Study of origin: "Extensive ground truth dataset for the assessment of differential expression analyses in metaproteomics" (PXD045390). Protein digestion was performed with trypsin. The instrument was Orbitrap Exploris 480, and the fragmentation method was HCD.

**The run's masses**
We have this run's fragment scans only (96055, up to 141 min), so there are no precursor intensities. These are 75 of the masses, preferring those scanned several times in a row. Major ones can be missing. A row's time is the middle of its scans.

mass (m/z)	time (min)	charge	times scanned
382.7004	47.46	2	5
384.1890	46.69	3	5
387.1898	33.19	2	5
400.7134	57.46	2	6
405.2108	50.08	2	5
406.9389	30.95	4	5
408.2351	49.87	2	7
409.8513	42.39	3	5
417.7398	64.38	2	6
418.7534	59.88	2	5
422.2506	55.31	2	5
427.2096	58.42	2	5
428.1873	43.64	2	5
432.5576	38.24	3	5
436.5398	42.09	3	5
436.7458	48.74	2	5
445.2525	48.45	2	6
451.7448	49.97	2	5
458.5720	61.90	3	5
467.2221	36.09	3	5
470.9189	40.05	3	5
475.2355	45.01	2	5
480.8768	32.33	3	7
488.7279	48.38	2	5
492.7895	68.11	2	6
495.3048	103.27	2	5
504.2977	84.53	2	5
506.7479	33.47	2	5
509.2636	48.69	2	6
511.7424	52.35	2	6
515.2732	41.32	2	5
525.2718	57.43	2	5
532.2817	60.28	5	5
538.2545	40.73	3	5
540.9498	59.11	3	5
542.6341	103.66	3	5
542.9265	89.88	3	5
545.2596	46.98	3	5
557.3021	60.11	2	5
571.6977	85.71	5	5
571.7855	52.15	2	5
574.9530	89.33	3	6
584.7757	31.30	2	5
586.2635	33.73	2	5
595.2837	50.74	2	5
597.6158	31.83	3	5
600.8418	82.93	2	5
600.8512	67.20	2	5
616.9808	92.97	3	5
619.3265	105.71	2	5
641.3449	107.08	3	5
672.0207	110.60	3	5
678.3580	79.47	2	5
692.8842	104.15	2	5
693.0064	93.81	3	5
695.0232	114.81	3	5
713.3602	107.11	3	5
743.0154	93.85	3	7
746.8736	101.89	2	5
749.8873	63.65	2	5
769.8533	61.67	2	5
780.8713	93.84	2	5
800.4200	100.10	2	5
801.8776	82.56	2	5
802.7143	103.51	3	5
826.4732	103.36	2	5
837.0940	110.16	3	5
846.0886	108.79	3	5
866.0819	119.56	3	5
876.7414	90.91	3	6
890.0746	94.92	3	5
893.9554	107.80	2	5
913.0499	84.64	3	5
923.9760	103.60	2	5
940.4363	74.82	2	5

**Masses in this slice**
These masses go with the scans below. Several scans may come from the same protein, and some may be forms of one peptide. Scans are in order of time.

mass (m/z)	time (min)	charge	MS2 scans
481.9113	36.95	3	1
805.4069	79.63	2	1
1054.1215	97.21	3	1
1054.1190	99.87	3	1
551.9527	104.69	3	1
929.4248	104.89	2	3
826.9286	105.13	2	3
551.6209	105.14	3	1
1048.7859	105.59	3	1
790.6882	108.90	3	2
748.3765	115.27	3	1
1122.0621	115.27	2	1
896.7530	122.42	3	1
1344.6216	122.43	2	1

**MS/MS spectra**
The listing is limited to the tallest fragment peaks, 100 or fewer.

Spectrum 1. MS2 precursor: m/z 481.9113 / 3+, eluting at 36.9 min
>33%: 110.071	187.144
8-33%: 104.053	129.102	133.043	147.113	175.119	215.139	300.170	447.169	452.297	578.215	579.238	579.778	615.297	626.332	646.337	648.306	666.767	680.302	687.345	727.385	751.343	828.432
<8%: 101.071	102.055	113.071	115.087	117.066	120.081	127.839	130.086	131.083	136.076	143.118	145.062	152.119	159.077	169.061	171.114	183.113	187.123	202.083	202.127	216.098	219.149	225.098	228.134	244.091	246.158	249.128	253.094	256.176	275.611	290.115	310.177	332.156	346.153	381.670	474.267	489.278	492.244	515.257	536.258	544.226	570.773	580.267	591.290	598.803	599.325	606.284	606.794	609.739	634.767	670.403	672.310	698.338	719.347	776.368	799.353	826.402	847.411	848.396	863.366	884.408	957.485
Call: TLASNETTHNSIR (99%)
From: Porin (ropA3, Q1M611, Rhizobium johnstonii)
Matched peaks:
mz,ion
102.06,Imm-E
110.07,Imm-H
175.12,y1
187.14,a2
215.14,b2
489.28,y4
536.26,y9^2+
570.77,y10-H2O^2+
579.78,y10^2+
615.30,y11^2+
626.33,y5
727.39,y6
828.43,y7
957.49,y8

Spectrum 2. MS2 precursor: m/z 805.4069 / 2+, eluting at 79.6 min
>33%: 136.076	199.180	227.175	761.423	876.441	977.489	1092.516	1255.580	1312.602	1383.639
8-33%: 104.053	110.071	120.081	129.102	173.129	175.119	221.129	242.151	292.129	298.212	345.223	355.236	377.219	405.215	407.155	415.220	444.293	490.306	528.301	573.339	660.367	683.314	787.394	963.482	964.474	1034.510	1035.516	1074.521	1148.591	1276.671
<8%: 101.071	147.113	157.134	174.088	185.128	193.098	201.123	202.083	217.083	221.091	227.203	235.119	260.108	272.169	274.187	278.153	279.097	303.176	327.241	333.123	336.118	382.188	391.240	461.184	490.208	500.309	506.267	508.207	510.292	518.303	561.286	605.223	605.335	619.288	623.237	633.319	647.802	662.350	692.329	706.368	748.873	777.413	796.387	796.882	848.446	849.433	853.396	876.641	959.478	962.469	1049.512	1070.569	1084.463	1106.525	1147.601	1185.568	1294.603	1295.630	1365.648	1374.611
Call: LLAGYDTDTSEVAVR (99%)
From: Porin (ropA3, Q1M611, Rhizobium johnstonii)
Matched peaks:
mz,ion
136.08,Imm-Y
157.13,int LA-CO
175.12,y1
185.13,int LA
193.10,int GY-CO
199.18,a2
217.08,int DT
221.09,int GY
227.18,b2
242.15,int LAG
274.19,y2
279.10,int YD
292.13,int AGY
298.21,b3
327.24,a4
336.12,int GYD
345.22,y3
355.24,b4
405.22,int LAGY
407.16,int AGYD
444.29,y4
573.34,y5
619.29,y11-H2O^2+
633.32,b6
647.80,y12-H2O^2+
660.37,y6
683.31,y13-H2O^2+
692.33,y13^2+
876.44,y8
959.48,y9-H2O
977.49,y9
1092.52,y10
1255.58,y11
1312.60,y12
1383.64,y13

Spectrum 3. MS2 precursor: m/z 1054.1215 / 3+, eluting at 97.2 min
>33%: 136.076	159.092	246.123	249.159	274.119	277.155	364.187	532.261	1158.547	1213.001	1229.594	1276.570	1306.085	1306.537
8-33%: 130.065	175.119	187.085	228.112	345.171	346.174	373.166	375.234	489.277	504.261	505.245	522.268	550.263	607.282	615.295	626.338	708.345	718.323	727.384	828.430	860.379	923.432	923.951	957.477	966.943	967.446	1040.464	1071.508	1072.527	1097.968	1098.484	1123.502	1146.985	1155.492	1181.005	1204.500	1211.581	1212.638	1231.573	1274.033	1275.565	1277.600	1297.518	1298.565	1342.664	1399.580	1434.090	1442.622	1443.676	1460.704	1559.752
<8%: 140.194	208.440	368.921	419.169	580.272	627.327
Against scan 1, the neutral mass is about 1716.63 Da heavier. Recurring here: scan 1's y1, y4, y5, y6, y7, y8 and y11^2+.
Call: LYSWWDDDM[Oxidation]SGETDTLASNETTHNSIR (99%)
From: Porin (ropA3, Q1M611, Rhizobium johnstonii)
Matched peaks:
mz,ion
136.08,Imm-Y
159.09,Imm-W
175.12,y1
246.12,int SW-CO
249.16,a2
274.12,int SW
277.16,b2
345.17,int WW-CO
346.17,b3-H2O
364.19,b3
373.17,int WW
375.23,y3
489.28,y4
522.27,a4
532.26,b4-H2O
550.26,b4
615.30,y11^2+
626.34,y5
727.38,y6
828.43,y7
923.43,y17^2+
957.48,y8
966.94,y18^2+
967.45,y18^2+ 13C
1040.46,y19^2+
1071.51,y9
1097.97,y20^2+
1146.99,y21-NH3^2+
1155.49,y21^2+
1158.55,y10
1181.01,y22-CH4SO^2+
1204.50,y22-NH3^2+
1211.58,y11-H2O
1213.00,y22^2+
1229.59,y11
1297.52,y23-NH3^2+
1342.66,y12
1434.09,y25-NH3^2+

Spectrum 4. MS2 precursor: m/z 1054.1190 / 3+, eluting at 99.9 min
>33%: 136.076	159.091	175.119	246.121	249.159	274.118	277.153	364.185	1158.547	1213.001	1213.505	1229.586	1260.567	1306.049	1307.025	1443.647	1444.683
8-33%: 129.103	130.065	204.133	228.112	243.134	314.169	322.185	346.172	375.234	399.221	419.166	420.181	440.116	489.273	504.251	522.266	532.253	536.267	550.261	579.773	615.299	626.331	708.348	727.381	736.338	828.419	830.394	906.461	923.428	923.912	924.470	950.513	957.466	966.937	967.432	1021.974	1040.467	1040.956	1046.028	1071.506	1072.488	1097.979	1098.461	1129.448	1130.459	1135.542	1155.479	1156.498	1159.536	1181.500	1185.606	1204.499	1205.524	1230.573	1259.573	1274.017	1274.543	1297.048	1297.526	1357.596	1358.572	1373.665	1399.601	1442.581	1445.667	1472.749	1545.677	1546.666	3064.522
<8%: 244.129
The same precursor as scan 3, but 3 min later. Shared peaks include scan 3's y11, y11^2+, y17^2+, y18^2+, y19^2+, y20^2+, y21^2+ and y22^2+.
Call: LYSWWDDDM[Oxidation]SGETDTLASNETTHNSIR (99%)
From: Porin (ropA3, Q1M611, Rhizobium johnstonii)
Matched peaks:
mz,ion
136.08,Imm-Y
159.09,Imm-W
175.12,y1
246.12,int SW-CO
249.16,a2
274.12,int SW
277.15,b2
346.17,b3-H2O
364.19,b3
375.23,y3
489.27,y4
522.27,a4
532.25,b4-H2O
536.27,y9^2+
550.26,b4
579.77,y10^2+
615.30,y11^2+
626.33,y5
708.35,a5
727.38,y6
736.34,b5
828.42,y7
830.39,y15^2+
923.43,y17^2+
957.47,y8
966.94,y18^2+
967.43,y18^2+ 13C
1040.47,y19^2+
1071.51,y9
1097.98,y20^2+
1155.48,y21^2+
1158.55,y10
1204.50,y22-NH3^2+
1213.00,y22^2+
1213.51,y22^2+ 13C
1229.59,y11
1297.05,y23-H2O^2+
1297.53,y23-NH3^2+
1306.05,y23^2+
1442.58,y25^2+

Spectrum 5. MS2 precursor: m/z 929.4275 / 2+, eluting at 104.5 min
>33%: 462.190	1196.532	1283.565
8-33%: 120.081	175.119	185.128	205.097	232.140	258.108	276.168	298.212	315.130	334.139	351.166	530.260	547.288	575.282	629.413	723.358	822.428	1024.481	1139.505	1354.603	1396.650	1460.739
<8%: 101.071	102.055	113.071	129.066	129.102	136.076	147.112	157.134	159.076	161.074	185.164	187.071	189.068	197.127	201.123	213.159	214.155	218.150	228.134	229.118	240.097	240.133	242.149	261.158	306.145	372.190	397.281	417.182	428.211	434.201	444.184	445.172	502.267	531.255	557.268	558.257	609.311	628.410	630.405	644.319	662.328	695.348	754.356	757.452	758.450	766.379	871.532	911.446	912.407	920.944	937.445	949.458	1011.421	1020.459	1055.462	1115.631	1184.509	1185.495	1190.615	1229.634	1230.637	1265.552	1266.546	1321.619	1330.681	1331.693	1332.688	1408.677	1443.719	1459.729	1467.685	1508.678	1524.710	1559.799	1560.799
Call: FGEQISGDSDVNFWTR (99%)
From: Porin (ropA3, Q1M611, Rhizobium johnstonii)
Matched peaks:
mz,ion
101.07,Imm-Q
102.06,Imm-E
120.08,Imm-F
159.08,int GE-CO
175.12,y1
187.07,int GE
201.12,int IS
205.10,b2
214.16,int QI-CO
240.10,int EQ-H2O
242.15,int QI
258.11,int EQ
276.17,y2
306.15,a3
315.13,int GEQ
334.14,b3
428.21,int GEQI
444.18,b4-H2O
445.17,b4-NH3
547.29,a5
557.27,b5-H2O
558.26,b5-NH3
575.28,b5
609.31,y4
723.36,y5
822.43,y6
937.45,y7
1024.48,y8
1139.51,y9
1196.53,y10
1265.55,y11-H2O
1266.55,y11-NH3
1283.57,y11
1396.65,y12
1524.71,y13

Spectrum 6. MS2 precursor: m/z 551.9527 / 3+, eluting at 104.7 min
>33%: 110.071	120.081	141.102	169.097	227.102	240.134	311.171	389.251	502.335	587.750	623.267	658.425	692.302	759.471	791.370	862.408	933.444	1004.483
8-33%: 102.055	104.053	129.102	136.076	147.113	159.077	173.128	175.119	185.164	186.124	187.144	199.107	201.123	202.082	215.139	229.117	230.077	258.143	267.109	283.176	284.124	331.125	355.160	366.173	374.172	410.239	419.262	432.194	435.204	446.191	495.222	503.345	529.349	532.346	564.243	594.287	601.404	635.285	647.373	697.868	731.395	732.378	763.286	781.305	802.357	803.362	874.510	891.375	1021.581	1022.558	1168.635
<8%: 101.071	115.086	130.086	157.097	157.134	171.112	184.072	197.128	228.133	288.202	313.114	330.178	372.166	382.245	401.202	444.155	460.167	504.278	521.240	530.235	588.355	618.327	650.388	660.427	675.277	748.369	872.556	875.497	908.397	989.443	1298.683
Call: NDTEYGTLTGVITLR picked at isotope +1 (99%)
From: Porin (ropA3, Q1M611, Rhizobium johnstonii)
Matched peaks:
mz,ion
102.06,Imm-E
136.08,Imm-Y
175.12,y1
186.12,y3-H2O^2+
202.08,a2
230.08,b2
288.20,y2
313.11,b3-H2O
331.13,b3
389.25,y3
460.17,b4
502.34,y4
601.40,y5
658.43,y6
759.47,y7
763.29,b7-H2O
781.31,b7
872.56,y8

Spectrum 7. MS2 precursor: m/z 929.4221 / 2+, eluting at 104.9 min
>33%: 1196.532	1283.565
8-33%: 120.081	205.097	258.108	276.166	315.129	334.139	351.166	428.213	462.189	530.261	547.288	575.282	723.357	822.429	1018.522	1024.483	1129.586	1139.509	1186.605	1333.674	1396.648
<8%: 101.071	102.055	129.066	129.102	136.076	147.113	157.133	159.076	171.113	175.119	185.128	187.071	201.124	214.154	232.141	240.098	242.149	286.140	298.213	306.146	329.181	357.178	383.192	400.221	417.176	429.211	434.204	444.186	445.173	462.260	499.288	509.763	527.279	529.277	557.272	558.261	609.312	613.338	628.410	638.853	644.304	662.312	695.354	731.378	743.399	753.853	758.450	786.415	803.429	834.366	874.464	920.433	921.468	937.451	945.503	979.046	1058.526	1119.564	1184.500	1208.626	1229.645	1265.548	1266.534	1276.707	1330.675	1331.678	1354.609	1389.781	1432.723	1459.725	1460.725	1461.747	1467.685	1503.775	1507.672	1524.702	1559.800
The same precursor as scan 5 and at about the same time. Shared peaks include scan 5's y6, y7, y8, y9, y10, y11, y12 and y13.
Call: FGEQISGDSDVNFWTR (99%)
From: Porin (ropA3, Q1M611, Rhizobium johnstonii)
Matched peaks:
mz,ion
101.07,Imm-Q
102.06,Imm-E
120.08,Imm-F
159.08,int GE-CO
175.12,y1
187.07,int GE
201.12,int IS
205.10,b2
214.15,int QI-CO
240.10,int EQ-H2O
242.15,int QI
258.11,int EQ
276.17,y2
306.15,a3
315.13,int GEQ
329.18,int QIS
334.14,b3
428.21,int GEQI
444.19,b4-H2O
445.17,b4-NH3
547.29,a5
557.27,b5-H2O
558.26,b5-NH3
575.28,b5
609.31,y4
644.30,b6-H2O
662.31,b6
723.36,y5
753.85,y13-H2O^2+
822.43,y6
834.37,b8
937.45,y7
1024.48,y8
1139.51,y9
1196.53,y10
1265.55,y11-H2O
1266.53,y11-NH3
1283.57,y11
1396.65,y12
1507.67,y13-NH3
1524.70,y13
Looks chimeric with: IAQSGRPGPVVVDIPKDVQFATGTYTPPADYSIQK [z=4] - y1 147.11, b2 185.13, b4 400.22, b6 613.34, y8 921.47, y9 1018.52, y10 1119.56, b13 1276.71, b14 1389.78

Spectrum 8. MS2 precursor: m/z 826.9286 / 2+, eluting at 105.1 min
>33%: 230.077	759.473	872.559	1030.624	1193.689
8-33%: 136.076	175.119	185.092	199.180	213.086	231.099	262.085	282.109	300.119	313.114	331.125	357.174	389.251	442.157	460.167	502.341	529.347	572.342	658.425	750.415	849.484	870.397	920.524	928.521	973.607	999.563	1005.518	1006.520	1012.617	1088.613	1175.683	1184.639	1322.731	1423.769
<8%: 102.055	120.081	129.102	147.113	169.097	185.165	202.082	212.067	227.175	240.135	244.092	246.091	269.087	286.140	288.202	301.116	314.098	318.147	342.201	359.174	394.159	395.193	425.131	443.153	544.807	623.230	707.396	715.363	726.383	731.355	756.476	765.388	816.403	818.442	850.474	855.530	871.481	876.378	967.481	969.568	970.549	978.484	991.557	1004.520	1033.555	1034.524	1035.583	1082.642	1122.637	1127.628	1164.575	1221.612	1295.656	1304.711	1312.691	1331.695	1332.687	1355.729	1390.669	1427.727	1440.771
Call: NDTEYGTLTGVITLR (99%)
From: Porin (ropA3, Q1M611, Rhizobium johnstonii)
Matched peaks:
mz,ion
102.06,Imm-E
136.08,Imm-Y
175.12,y1
202.08,a2
212.07,b2-H2O
213.09,int TE-H2O
230.08,b2
231.10,int TE
288.20,y2
313.11,b3-H2O
314.10,b3-NH3
331.13,b3
389.25,y3
394.16,int TEY
442.16,b4-H2O
460.17,b4
623.23,b5
658.43,y6
759.47,y7
855.53,y8-NH3
872.56,y8
876.38,b8-H2O
973.61,y9
1012.62,y10-H2O
1030.62,y10
1175.68,y11-H2O
1193.69,y11
1304.71,y12-H2O
1322.73,y12
1423.77,y13

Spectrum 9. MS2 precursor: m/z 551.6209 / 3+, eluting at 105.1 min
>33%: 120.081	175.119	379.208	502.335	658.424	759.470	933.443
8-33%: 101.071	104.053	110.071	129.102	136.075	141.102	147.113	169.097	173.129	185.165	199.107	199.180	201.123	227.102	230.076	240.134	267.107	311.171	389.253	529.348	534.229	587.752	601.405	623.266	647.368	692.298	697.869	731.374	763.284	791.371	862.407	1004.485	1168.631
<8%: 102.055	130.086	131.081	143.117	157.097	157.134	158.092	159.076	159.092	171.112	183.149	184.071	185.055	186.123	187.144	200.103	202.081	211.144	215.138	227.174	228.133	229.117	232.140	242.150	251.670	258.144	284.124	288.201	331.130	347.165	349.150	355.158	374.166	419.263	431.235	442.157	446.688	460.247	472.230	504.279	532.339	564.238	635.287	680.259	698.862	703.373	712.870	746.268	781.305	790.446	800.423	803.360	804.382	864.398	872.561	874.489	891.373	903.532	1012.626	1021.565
The same neutral mass as scan 8, at another charge and at about the same time. Shared peaks include that scan's b2, b3, y1, y2, y3, y6, y7 and y8.
Call: NDTEYGTLTGVITLR (99%)
From: Porin (ropA3, Q1M611, Rhizobium johnstonii)
Matched peaks:
mz,ion
102.06,Imm-E
136.08,Imm-Y
158.09,y1-NH3
175.12,y1
186.12,y3-H2O^2+
202.08,a2
230.08,b2
240.13,int TGV-H2O
251.67,y4^2+
258.14,int TGV
288.20,y2
331.13,b3
389.25,y3
442.16,b4-H2O
502.34,y4
601.41,y5
658.42,y6
680.26,b6
759.47,y7
763.28,b7-H2O
781.31,b7
872.56,y8
1012.63,y10-H2O
Looks chimeric with: HEVEVHC[Carbamidomethyl]PADAIPEFFNIDLSGKK [z=5] - y1 147.11, b2 267.11, y4 419.26, y6 647.37, b7 891.37, y9 1021.57, y10 1168.63

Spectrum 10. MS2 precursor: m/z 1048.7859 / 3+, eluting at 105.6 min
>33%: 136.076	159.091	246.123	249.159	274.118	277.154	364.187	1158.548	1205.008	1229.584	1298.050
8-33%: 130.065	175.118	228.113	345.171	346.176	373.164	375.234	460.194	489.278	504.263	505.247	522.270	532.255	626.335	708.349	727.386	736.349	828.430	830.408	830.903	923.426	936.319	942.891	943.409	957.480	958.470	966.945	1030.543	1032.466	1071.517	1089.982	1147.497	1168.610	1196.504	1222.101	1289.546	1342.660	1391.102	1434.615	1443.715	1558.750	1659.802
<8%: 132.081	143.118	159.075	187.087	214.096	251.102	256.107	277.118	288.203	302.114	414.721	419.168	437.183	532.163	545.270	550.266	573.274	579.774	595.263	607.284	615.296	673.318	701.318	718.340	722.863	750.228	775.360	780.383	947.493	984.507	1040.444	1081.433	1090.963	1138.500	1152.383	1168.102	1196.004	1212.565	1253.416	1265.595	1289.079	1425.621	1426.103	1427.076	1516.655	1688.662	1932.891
Compared with scan 4, the neutral mass is about 16.00 Da lighter. Shared peaks include that scan's y9, y10, y10^2+, y11, y11^2+, y15^2+, y17^2+ and y18^2+. Moved by the same mass, divided by the ion's charge: that scan's y19^2+ to 1032.47, y20^2+ to 1089.98, y21^2+ to 1147.50, y22^2+ to 1205.01, y23^2+ to 1298.05.
Call: LYSWWDDDMSGETDTLASNETTHNSIR (99%)
From: Porin (ropA3, Q1M611, Rhizobium johnstonii)
Matched peaks:
mz,ion
136.08,Imm-Y
159.08,int AS
159.09,Imm-W
175.12,y1
246.12,int SW-CO
249.16,a2
251.10,int YS
256.11,int SW-H2O
274.12,int SW
277.15,b2
288.20,y2
302.11,int WD
345.17,int WW-CO
346.18,b3-H2O
364.19,b3
373.16,int WW
375.23,y3
414.72,y7^2+
419.17,int YSW-H2O
437.18,int YSW
460.19,int SWW
489.28,y4
522.27,a4
532.16,int WDDD
532.26,b4-H2O
550.27,b4
579.77,y10^2+
615.30,y11^2+
626.34,y5
708.35,a5
718.34,b5-H2O
727.39,y6
736.35,b5
828.43,y7
830.41,y15^2+
830.90,y15^2+ 13C
923.43,y17^2+
957.48,y8
966.95,y18^2+
1032.47,y19^2+
1071.52,y9
1081.43,b8
1089.98,y20^2+
1138.50,y21-H2O^2+
1147.50,y21^2+
1158.55,y10
1196.00,y22-H2O^2+
1196.50,y22-NH3^2+
1205.01,y22^2+
1212.57,y11-NH3
1229.58,y11
1289.55,y23-NH3^2+
1298.05,y23^2+
1342.66,y12
1391.10,y24^2+
1426.10,y25-NH3^2+
1434.62,y25^2+
1443.72,y13
1558.75,y14
1659.80,y15
1932.89,y18

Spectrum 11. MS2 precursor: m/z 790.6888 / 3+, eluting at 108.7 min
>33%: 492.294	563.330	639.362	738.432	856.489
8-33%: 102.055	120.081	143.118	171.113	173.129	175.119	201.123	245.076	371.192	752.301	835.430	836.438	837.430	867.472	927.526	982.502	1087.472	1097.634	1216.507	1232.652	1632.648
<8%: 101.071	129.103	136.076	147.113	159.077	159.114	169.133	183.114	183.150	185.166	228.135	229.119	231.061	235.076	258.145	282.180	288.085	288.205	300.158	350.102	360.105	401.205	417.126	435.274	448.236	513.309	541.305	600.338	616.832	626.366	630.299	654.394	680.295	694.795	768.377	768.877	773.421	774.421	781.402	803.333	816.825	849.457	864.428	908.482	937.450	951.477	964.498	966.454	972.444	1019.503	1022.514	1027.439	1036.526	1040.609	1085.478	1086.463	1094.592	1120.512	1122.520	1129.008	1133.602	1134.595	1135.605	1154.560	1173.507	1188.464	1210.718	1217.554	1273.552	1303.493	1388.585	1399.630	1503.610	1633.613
Call: LSVQYHDEDEGDDEVFGFLR (99%)
From: Porin (ropA3, Q1M611, Rhizobium johnstonii)
Matched peaks:
mz,ion
101.07,Imm-Q
102.06,Imm-E
120.08,Imm-F
136.08,Imm-Y
173.13,a2
175.12,y1
183.11,b2-H2O
201.12,b2
228.14,int VQ
229.12,int EV
231.06,int DD
245.08,int DE
282.18,b3-H2O
288.09,int GDD
288.21,y2
360.11,int DED
417.13,int DEGD
435.27,y3
492.29,y4
639.36,y5
694.80,b12^2+
738.43,y6
752.30,b13^2+
816.83,b14^2+
849.46,y7-H2O
867.47,y7
964.50,y8-H2O
972.44,b8
982.50,y8
1027.44,y17-NH3^2+
1085.48,y18^2+
1087.47,b9
1129.01,y19^2+
1154.56,y10
1216.51,b10
1273.55,b11
1388.59,b12
1503.61,b13
1632.65,b14
Looks chimeric with: M[Oxidation]SDPLAQEFVSWR [z=2] - b2 235.08, b3 350.10, y3 448.24, y7 951.48, y8 1022.51, y10 1232.65

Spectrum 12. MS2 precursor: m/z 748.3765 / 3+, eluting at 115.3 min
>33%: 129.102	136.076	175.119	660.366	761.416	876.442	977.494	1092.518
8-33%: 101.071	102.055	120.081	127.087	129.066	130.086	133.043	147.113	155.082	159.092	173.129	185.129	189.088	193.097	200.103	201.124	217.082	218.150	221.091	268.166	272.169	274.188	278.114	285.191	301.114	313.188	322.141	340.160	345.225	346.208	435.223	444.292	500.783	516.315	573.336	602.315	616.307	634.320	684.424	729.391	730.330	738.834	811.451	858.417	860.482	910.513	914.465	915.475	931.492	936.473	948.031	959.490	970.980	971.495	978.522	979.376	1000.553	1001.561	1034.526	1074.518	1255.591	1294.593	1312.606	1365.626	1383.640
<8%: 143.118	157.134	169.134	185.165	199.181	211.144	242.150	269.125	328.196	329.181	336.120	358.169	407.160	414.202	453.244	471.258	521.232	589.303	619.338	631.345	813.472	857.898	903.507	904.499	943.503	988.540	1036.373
Relative to scan 2, this peptide measures about 633.31 Da heavier. Recurring here: that scan's y5, y6, y8, y9, y10, y11, y12 and y13. Shifted by that mass: that scan's b2 to 860.48 (b9 here), b4 to 988.54 (b11 here).
Call: AGAISAYLLAGYDTDTSEVAVR (99%)
From: Porin (ropA3, Q1M611, Rhizobium johnstonii)
Matched peaks:
mz,ion
101.07,a2
102.06,Imm-E
129.07,b2
136.08,Imm-Y
157.13,int AI-CO
173.13,int IS-CO
175.12,y1
185.13,int AI
189.09,int TS
193.10,int GY-CO
200.10,b3
201.12,int IS
217.08,int DT
221.09,int GY
242.15,int GAI
274.19,y2
285.19,a4
313.19,b4
322.14,int SAY
328.20,y3-NH3
329.18,int GAIS
336.12,int GYD
345.23,y3
407.16,int AGYD
435.22,int ISAY
444.29,y4
453.24,b6-H2O
471.26,b6
573.34,y5
616.31,b7-H2O
634.32,b7
660.37,y6
729.39,b8-H2O
761.42,y7
860.48,b9
876.44,y8
959.49,y9-H2O
977.49,y9
988.54,b11
1074.52,y10-H2O
1092.52,y10
1255.59,y11
1294.59,y12-H2O
1312.61,y12
1365.63,y13-H2O
1383.64,y13

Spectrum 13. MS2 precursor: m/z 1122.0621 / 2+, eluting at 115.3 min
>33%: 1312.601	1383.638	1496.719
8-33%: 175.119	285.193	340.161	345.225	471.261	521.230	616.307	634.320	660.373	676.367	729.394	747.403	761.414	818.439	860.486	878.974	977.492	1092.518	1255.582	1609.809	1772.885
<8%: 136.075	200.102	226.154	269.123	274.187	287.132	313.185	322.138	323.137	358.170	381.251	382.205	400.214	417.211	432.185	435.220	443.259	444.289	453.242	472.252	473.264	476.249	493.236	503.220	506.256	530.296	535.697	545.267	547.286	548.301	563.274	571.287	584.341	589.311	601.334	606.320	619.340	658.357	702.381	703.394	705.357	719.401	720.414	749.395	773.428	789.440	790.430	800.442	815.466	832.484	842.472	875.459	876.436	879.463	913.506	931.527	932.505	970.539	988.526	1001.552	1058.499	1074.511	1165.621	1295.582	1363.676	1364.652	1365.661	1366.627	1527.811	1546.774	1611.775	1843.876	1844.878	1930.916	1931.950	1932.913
Same neutral mass as scan 12, in a different charge state and at about the same time. Recurring here: scan 12's y6, y7, y8, y9, y10, y11, y12 and y13.
Call: AGAISAYLLAGYDTDTSEVAVR (99%)
From: Porin (ropA3, Q1M611, Rhizobium johnstonii)
Matched peaks:
mz,ion
136.08,Imm-Y
175.12,y1
200.10,b3
274.19,y2
285.19,a4
313.19,b4
322.14,int SAY
345.23,y3
382.21,b5-H2O
400.21,b5
435.22,int ISAY
443.26,a6
444.29,y4
453.24,b6-H2O
471.26,b6
606.32,a7
616.31,b7-H2O
634.32,b7
660.37,y6
729.39,b8-H2O
747.40,b8
761.41,y7
842.47,b9-H2O
860.49,b9
876.44,y8
913.51,b10-H2O
931.53,b10
970.54,b11-H2O
977.49,y9
1074.51,y10-H2O
1092.52,y10
1255.58,y11
1295.58,y12-NH3
1312.60,y12
1366.63,y13-NH3
1383.64,y13
1496.72,y14
1609.81,y15
1772.89,y16
1930.92,y18

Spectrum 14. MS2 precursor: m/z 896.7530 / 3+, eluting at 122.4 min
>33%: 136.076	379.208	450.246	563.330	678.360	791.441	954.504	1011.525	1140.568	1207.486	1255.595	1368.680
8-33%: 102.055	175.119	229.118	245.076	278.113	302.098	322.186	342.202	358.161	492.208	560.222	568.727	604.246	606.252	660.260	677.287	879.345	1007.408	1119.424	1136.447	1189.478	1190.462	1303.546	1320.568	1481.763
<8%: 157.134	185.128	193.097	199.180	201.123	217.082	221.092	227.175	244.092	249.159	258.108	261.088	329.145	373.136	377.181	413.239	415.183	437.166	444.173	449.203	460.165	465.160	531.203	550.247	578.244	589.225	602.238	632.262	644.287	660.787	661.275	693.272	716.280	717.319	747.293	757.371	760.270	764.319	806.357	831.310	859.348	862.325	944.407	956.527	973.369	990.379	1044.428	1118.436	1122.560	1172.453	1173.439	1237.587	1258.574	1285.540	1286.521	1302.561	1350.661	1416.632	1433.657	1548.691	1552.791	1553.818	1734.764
Call: YNVDNASDQEALLDEGYLDIAGFR (50%); or YNVDNASDQEALLDEGYIDIAGFR (50%)
From: Porin (ropA3, Q1M611, Rhizobium johnstonii)
Matched peaks, taking the likeliest candidate:
mz,ion
102.06,Imm-E
136.08,Imm-Y
157.13,int AL-CO
175.12,y1
185.13,int AL
193.10,int GY-CO
199.18,int LL-CO
201.12,int LD-CO
217.08,int DE-CO
221.09,int GY
227.18,int LL
229.12,int LD
244.09,int DQ
245.08,int DE
258.11,int QE
261.09,b2-NH3
278.11,b2
302.10,int DEG
322.19,y2
329.15,int NVD
342.20,int LLD
358.16,int LDE
373.14,int DQE
377.18,b3
379.21,y3
413.24,int ALLD
415.18,int LDEG
444.17,int DQEA
449.20,int GYLD
450.25,y4
460.17,int SDQE
465.16,int DEGY
492.21,b4
563.33,y5
589.23,b5-NH3
606.25,b5
660.26,b6-NH3
677.29,b6
678.36,y6
747.29,b7-NH3
764.32,b7
791.44,y7
862.33,b8-NH3
879.35,b8
954.50,y8
990.38,b9-NH3
1007.41,b9
1011.53,y9
1118.44,b10-H2O
1119.42,b10-NH3
1122.56,y10-H2O
1136.45,b10
1140.57,y10
1189.48,b11-H2O
1190.46,b11-NH3
1207.49,b11
1237.59,y11-H2O
1255.60,y11
1302.56,b12-H2O
1303.55,b12-NH3
1320.57,b12
1350.66,y12-H2O
1368.68,y12
1416.63,b13-NH3
1433.66,b13
1481.76,y13
1548.69,b14
1552.79,y14

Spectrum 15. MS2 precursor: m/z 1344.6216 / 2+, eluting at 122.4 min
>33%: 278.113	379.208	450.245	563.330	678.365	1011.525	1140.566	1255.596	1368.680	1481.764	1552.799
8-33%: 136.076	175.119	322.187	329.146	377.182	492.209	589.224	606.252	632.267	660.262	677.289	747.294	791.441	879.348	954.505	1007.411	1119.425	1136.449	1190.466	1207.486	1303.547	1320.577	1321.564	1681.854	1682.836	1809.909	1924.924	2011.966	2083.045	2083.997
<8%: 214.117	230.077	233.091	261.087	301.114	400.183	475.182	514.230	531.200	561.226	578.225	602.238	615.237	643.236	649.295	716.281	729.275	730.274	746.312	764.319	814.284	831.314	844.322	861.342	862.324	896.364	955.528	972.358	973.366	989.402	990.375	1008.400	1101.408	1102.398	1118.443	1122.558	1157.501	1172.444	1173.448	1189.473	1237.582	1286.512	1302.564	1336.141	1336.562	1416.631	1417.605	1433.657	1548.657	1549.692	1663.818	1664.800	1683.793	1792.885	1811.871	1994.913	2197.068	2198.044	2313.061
Call: YNVDNASDQEALLDEGYLDIAGFR (50%); or YNVDNASDQEALLDEGYIDIAGFR (50%)
From: Porin (ropA3, Q1M611, Rhizobium johnstonii)
Matched peaks, taking the likeliest candidate:
mz,ion
136.08,Imm-Y
175.12,y1
214.12,int NV
230.08,int DN
261.09,b2-NH3
278.11,b2
301.11,int DNA
322.19,y2
329.15,int NVD
377.18,b3
379.21,y3
400.18,int VDNA
450.25,y4
475.18,b4-NH3
492.21,b4
563.33,y5
589.22,b5-NH3
606.25,b5
649.30,a6
660.26,b6-NH3
677.29,b6
746.31,b7-H2O
747.29,b7-NH3
764.32,b7
791.44,y7
861.34,b8-H2O
862.32,b8-NH3
879.35,b8
954.51,y8
989.40,b9-H2O
990.38,b9-NH3
1007.41,b9
1011.53,y9
1118.44,b10-H2O
1119.43,b10-NH3
1122.56,y10-H2O
1136.45,b10
1140.57,y10
1189.47,b11-H2O
1190.47,b11-NH3
1207.49,b11
1237.58,y11-H2O
1255.60,y11
1302.56,b12-H2O
1303.55,b12-NH3
1320.58,b12
1368.68,y12
1416.63,b13-NH3
1433.66,b13
1481.76,y13
1552.80,y14
1663.82,y15-H2O
1681.85,y15
1792.89,y16-NH3
1809.91,y16
1924.92,y17
2011.97,y18

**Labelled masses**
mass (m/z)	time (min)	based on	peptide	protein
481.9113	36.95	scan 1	TLASNETTHNSIR	ropA3
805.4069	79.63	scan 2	LLAGYDTDTSEVAVR	ropA3
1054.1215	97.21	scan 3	LYSWWDDDM[Oxidation]SGETDTLASNETTHNSIR	ropA3
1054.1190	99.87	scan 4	LYSWWDDDM[Oxidation]SGETDTLASNETTHNSIR	ropA3
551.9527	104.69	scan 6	NDTEYGTLTGVITLR picked at isotope +1	ropA3
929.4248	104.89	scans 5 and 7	FGEQISGDSDVNFWTR	ropA3
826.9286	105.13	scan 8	NDTEYGTLTGVITLR	ropA3
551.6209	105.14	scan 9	NDTEYGTLTGVITLR	ropA3
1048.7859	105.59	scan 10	LYSWWDDDMSGETDTLASNETTHNSIR	ropA3
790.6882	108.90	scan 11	LSVQYHDEDEGDDEVFGFLR	ropA3
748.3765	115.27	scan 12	AGAISAYLLAGYDTDTSEVAVR	ropA3
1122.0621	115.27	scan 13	AGAISAYLLAGYDTDTSEVAVR	ropA3
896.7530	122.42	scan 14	YNVDNASDQEALLDEGYLDIAGFR (I or L uncertain)	ropA3
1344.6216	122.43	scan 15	YNVDNASDQEALLDEGYLDIAGFR (I or L uncertain)	ropA3

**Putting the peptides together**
- Scans 1, 2, 3, 4, 5, 6, 7, 8, 9, 10, 11, 12, 13, 14 and 15: 8 peptides of Porin (ropA3, Q1M611, Rhizobium johnstonii). These scans cover residues 69-84, 93-131, 135-161, 203-224 and 314-333 of its 338 residues.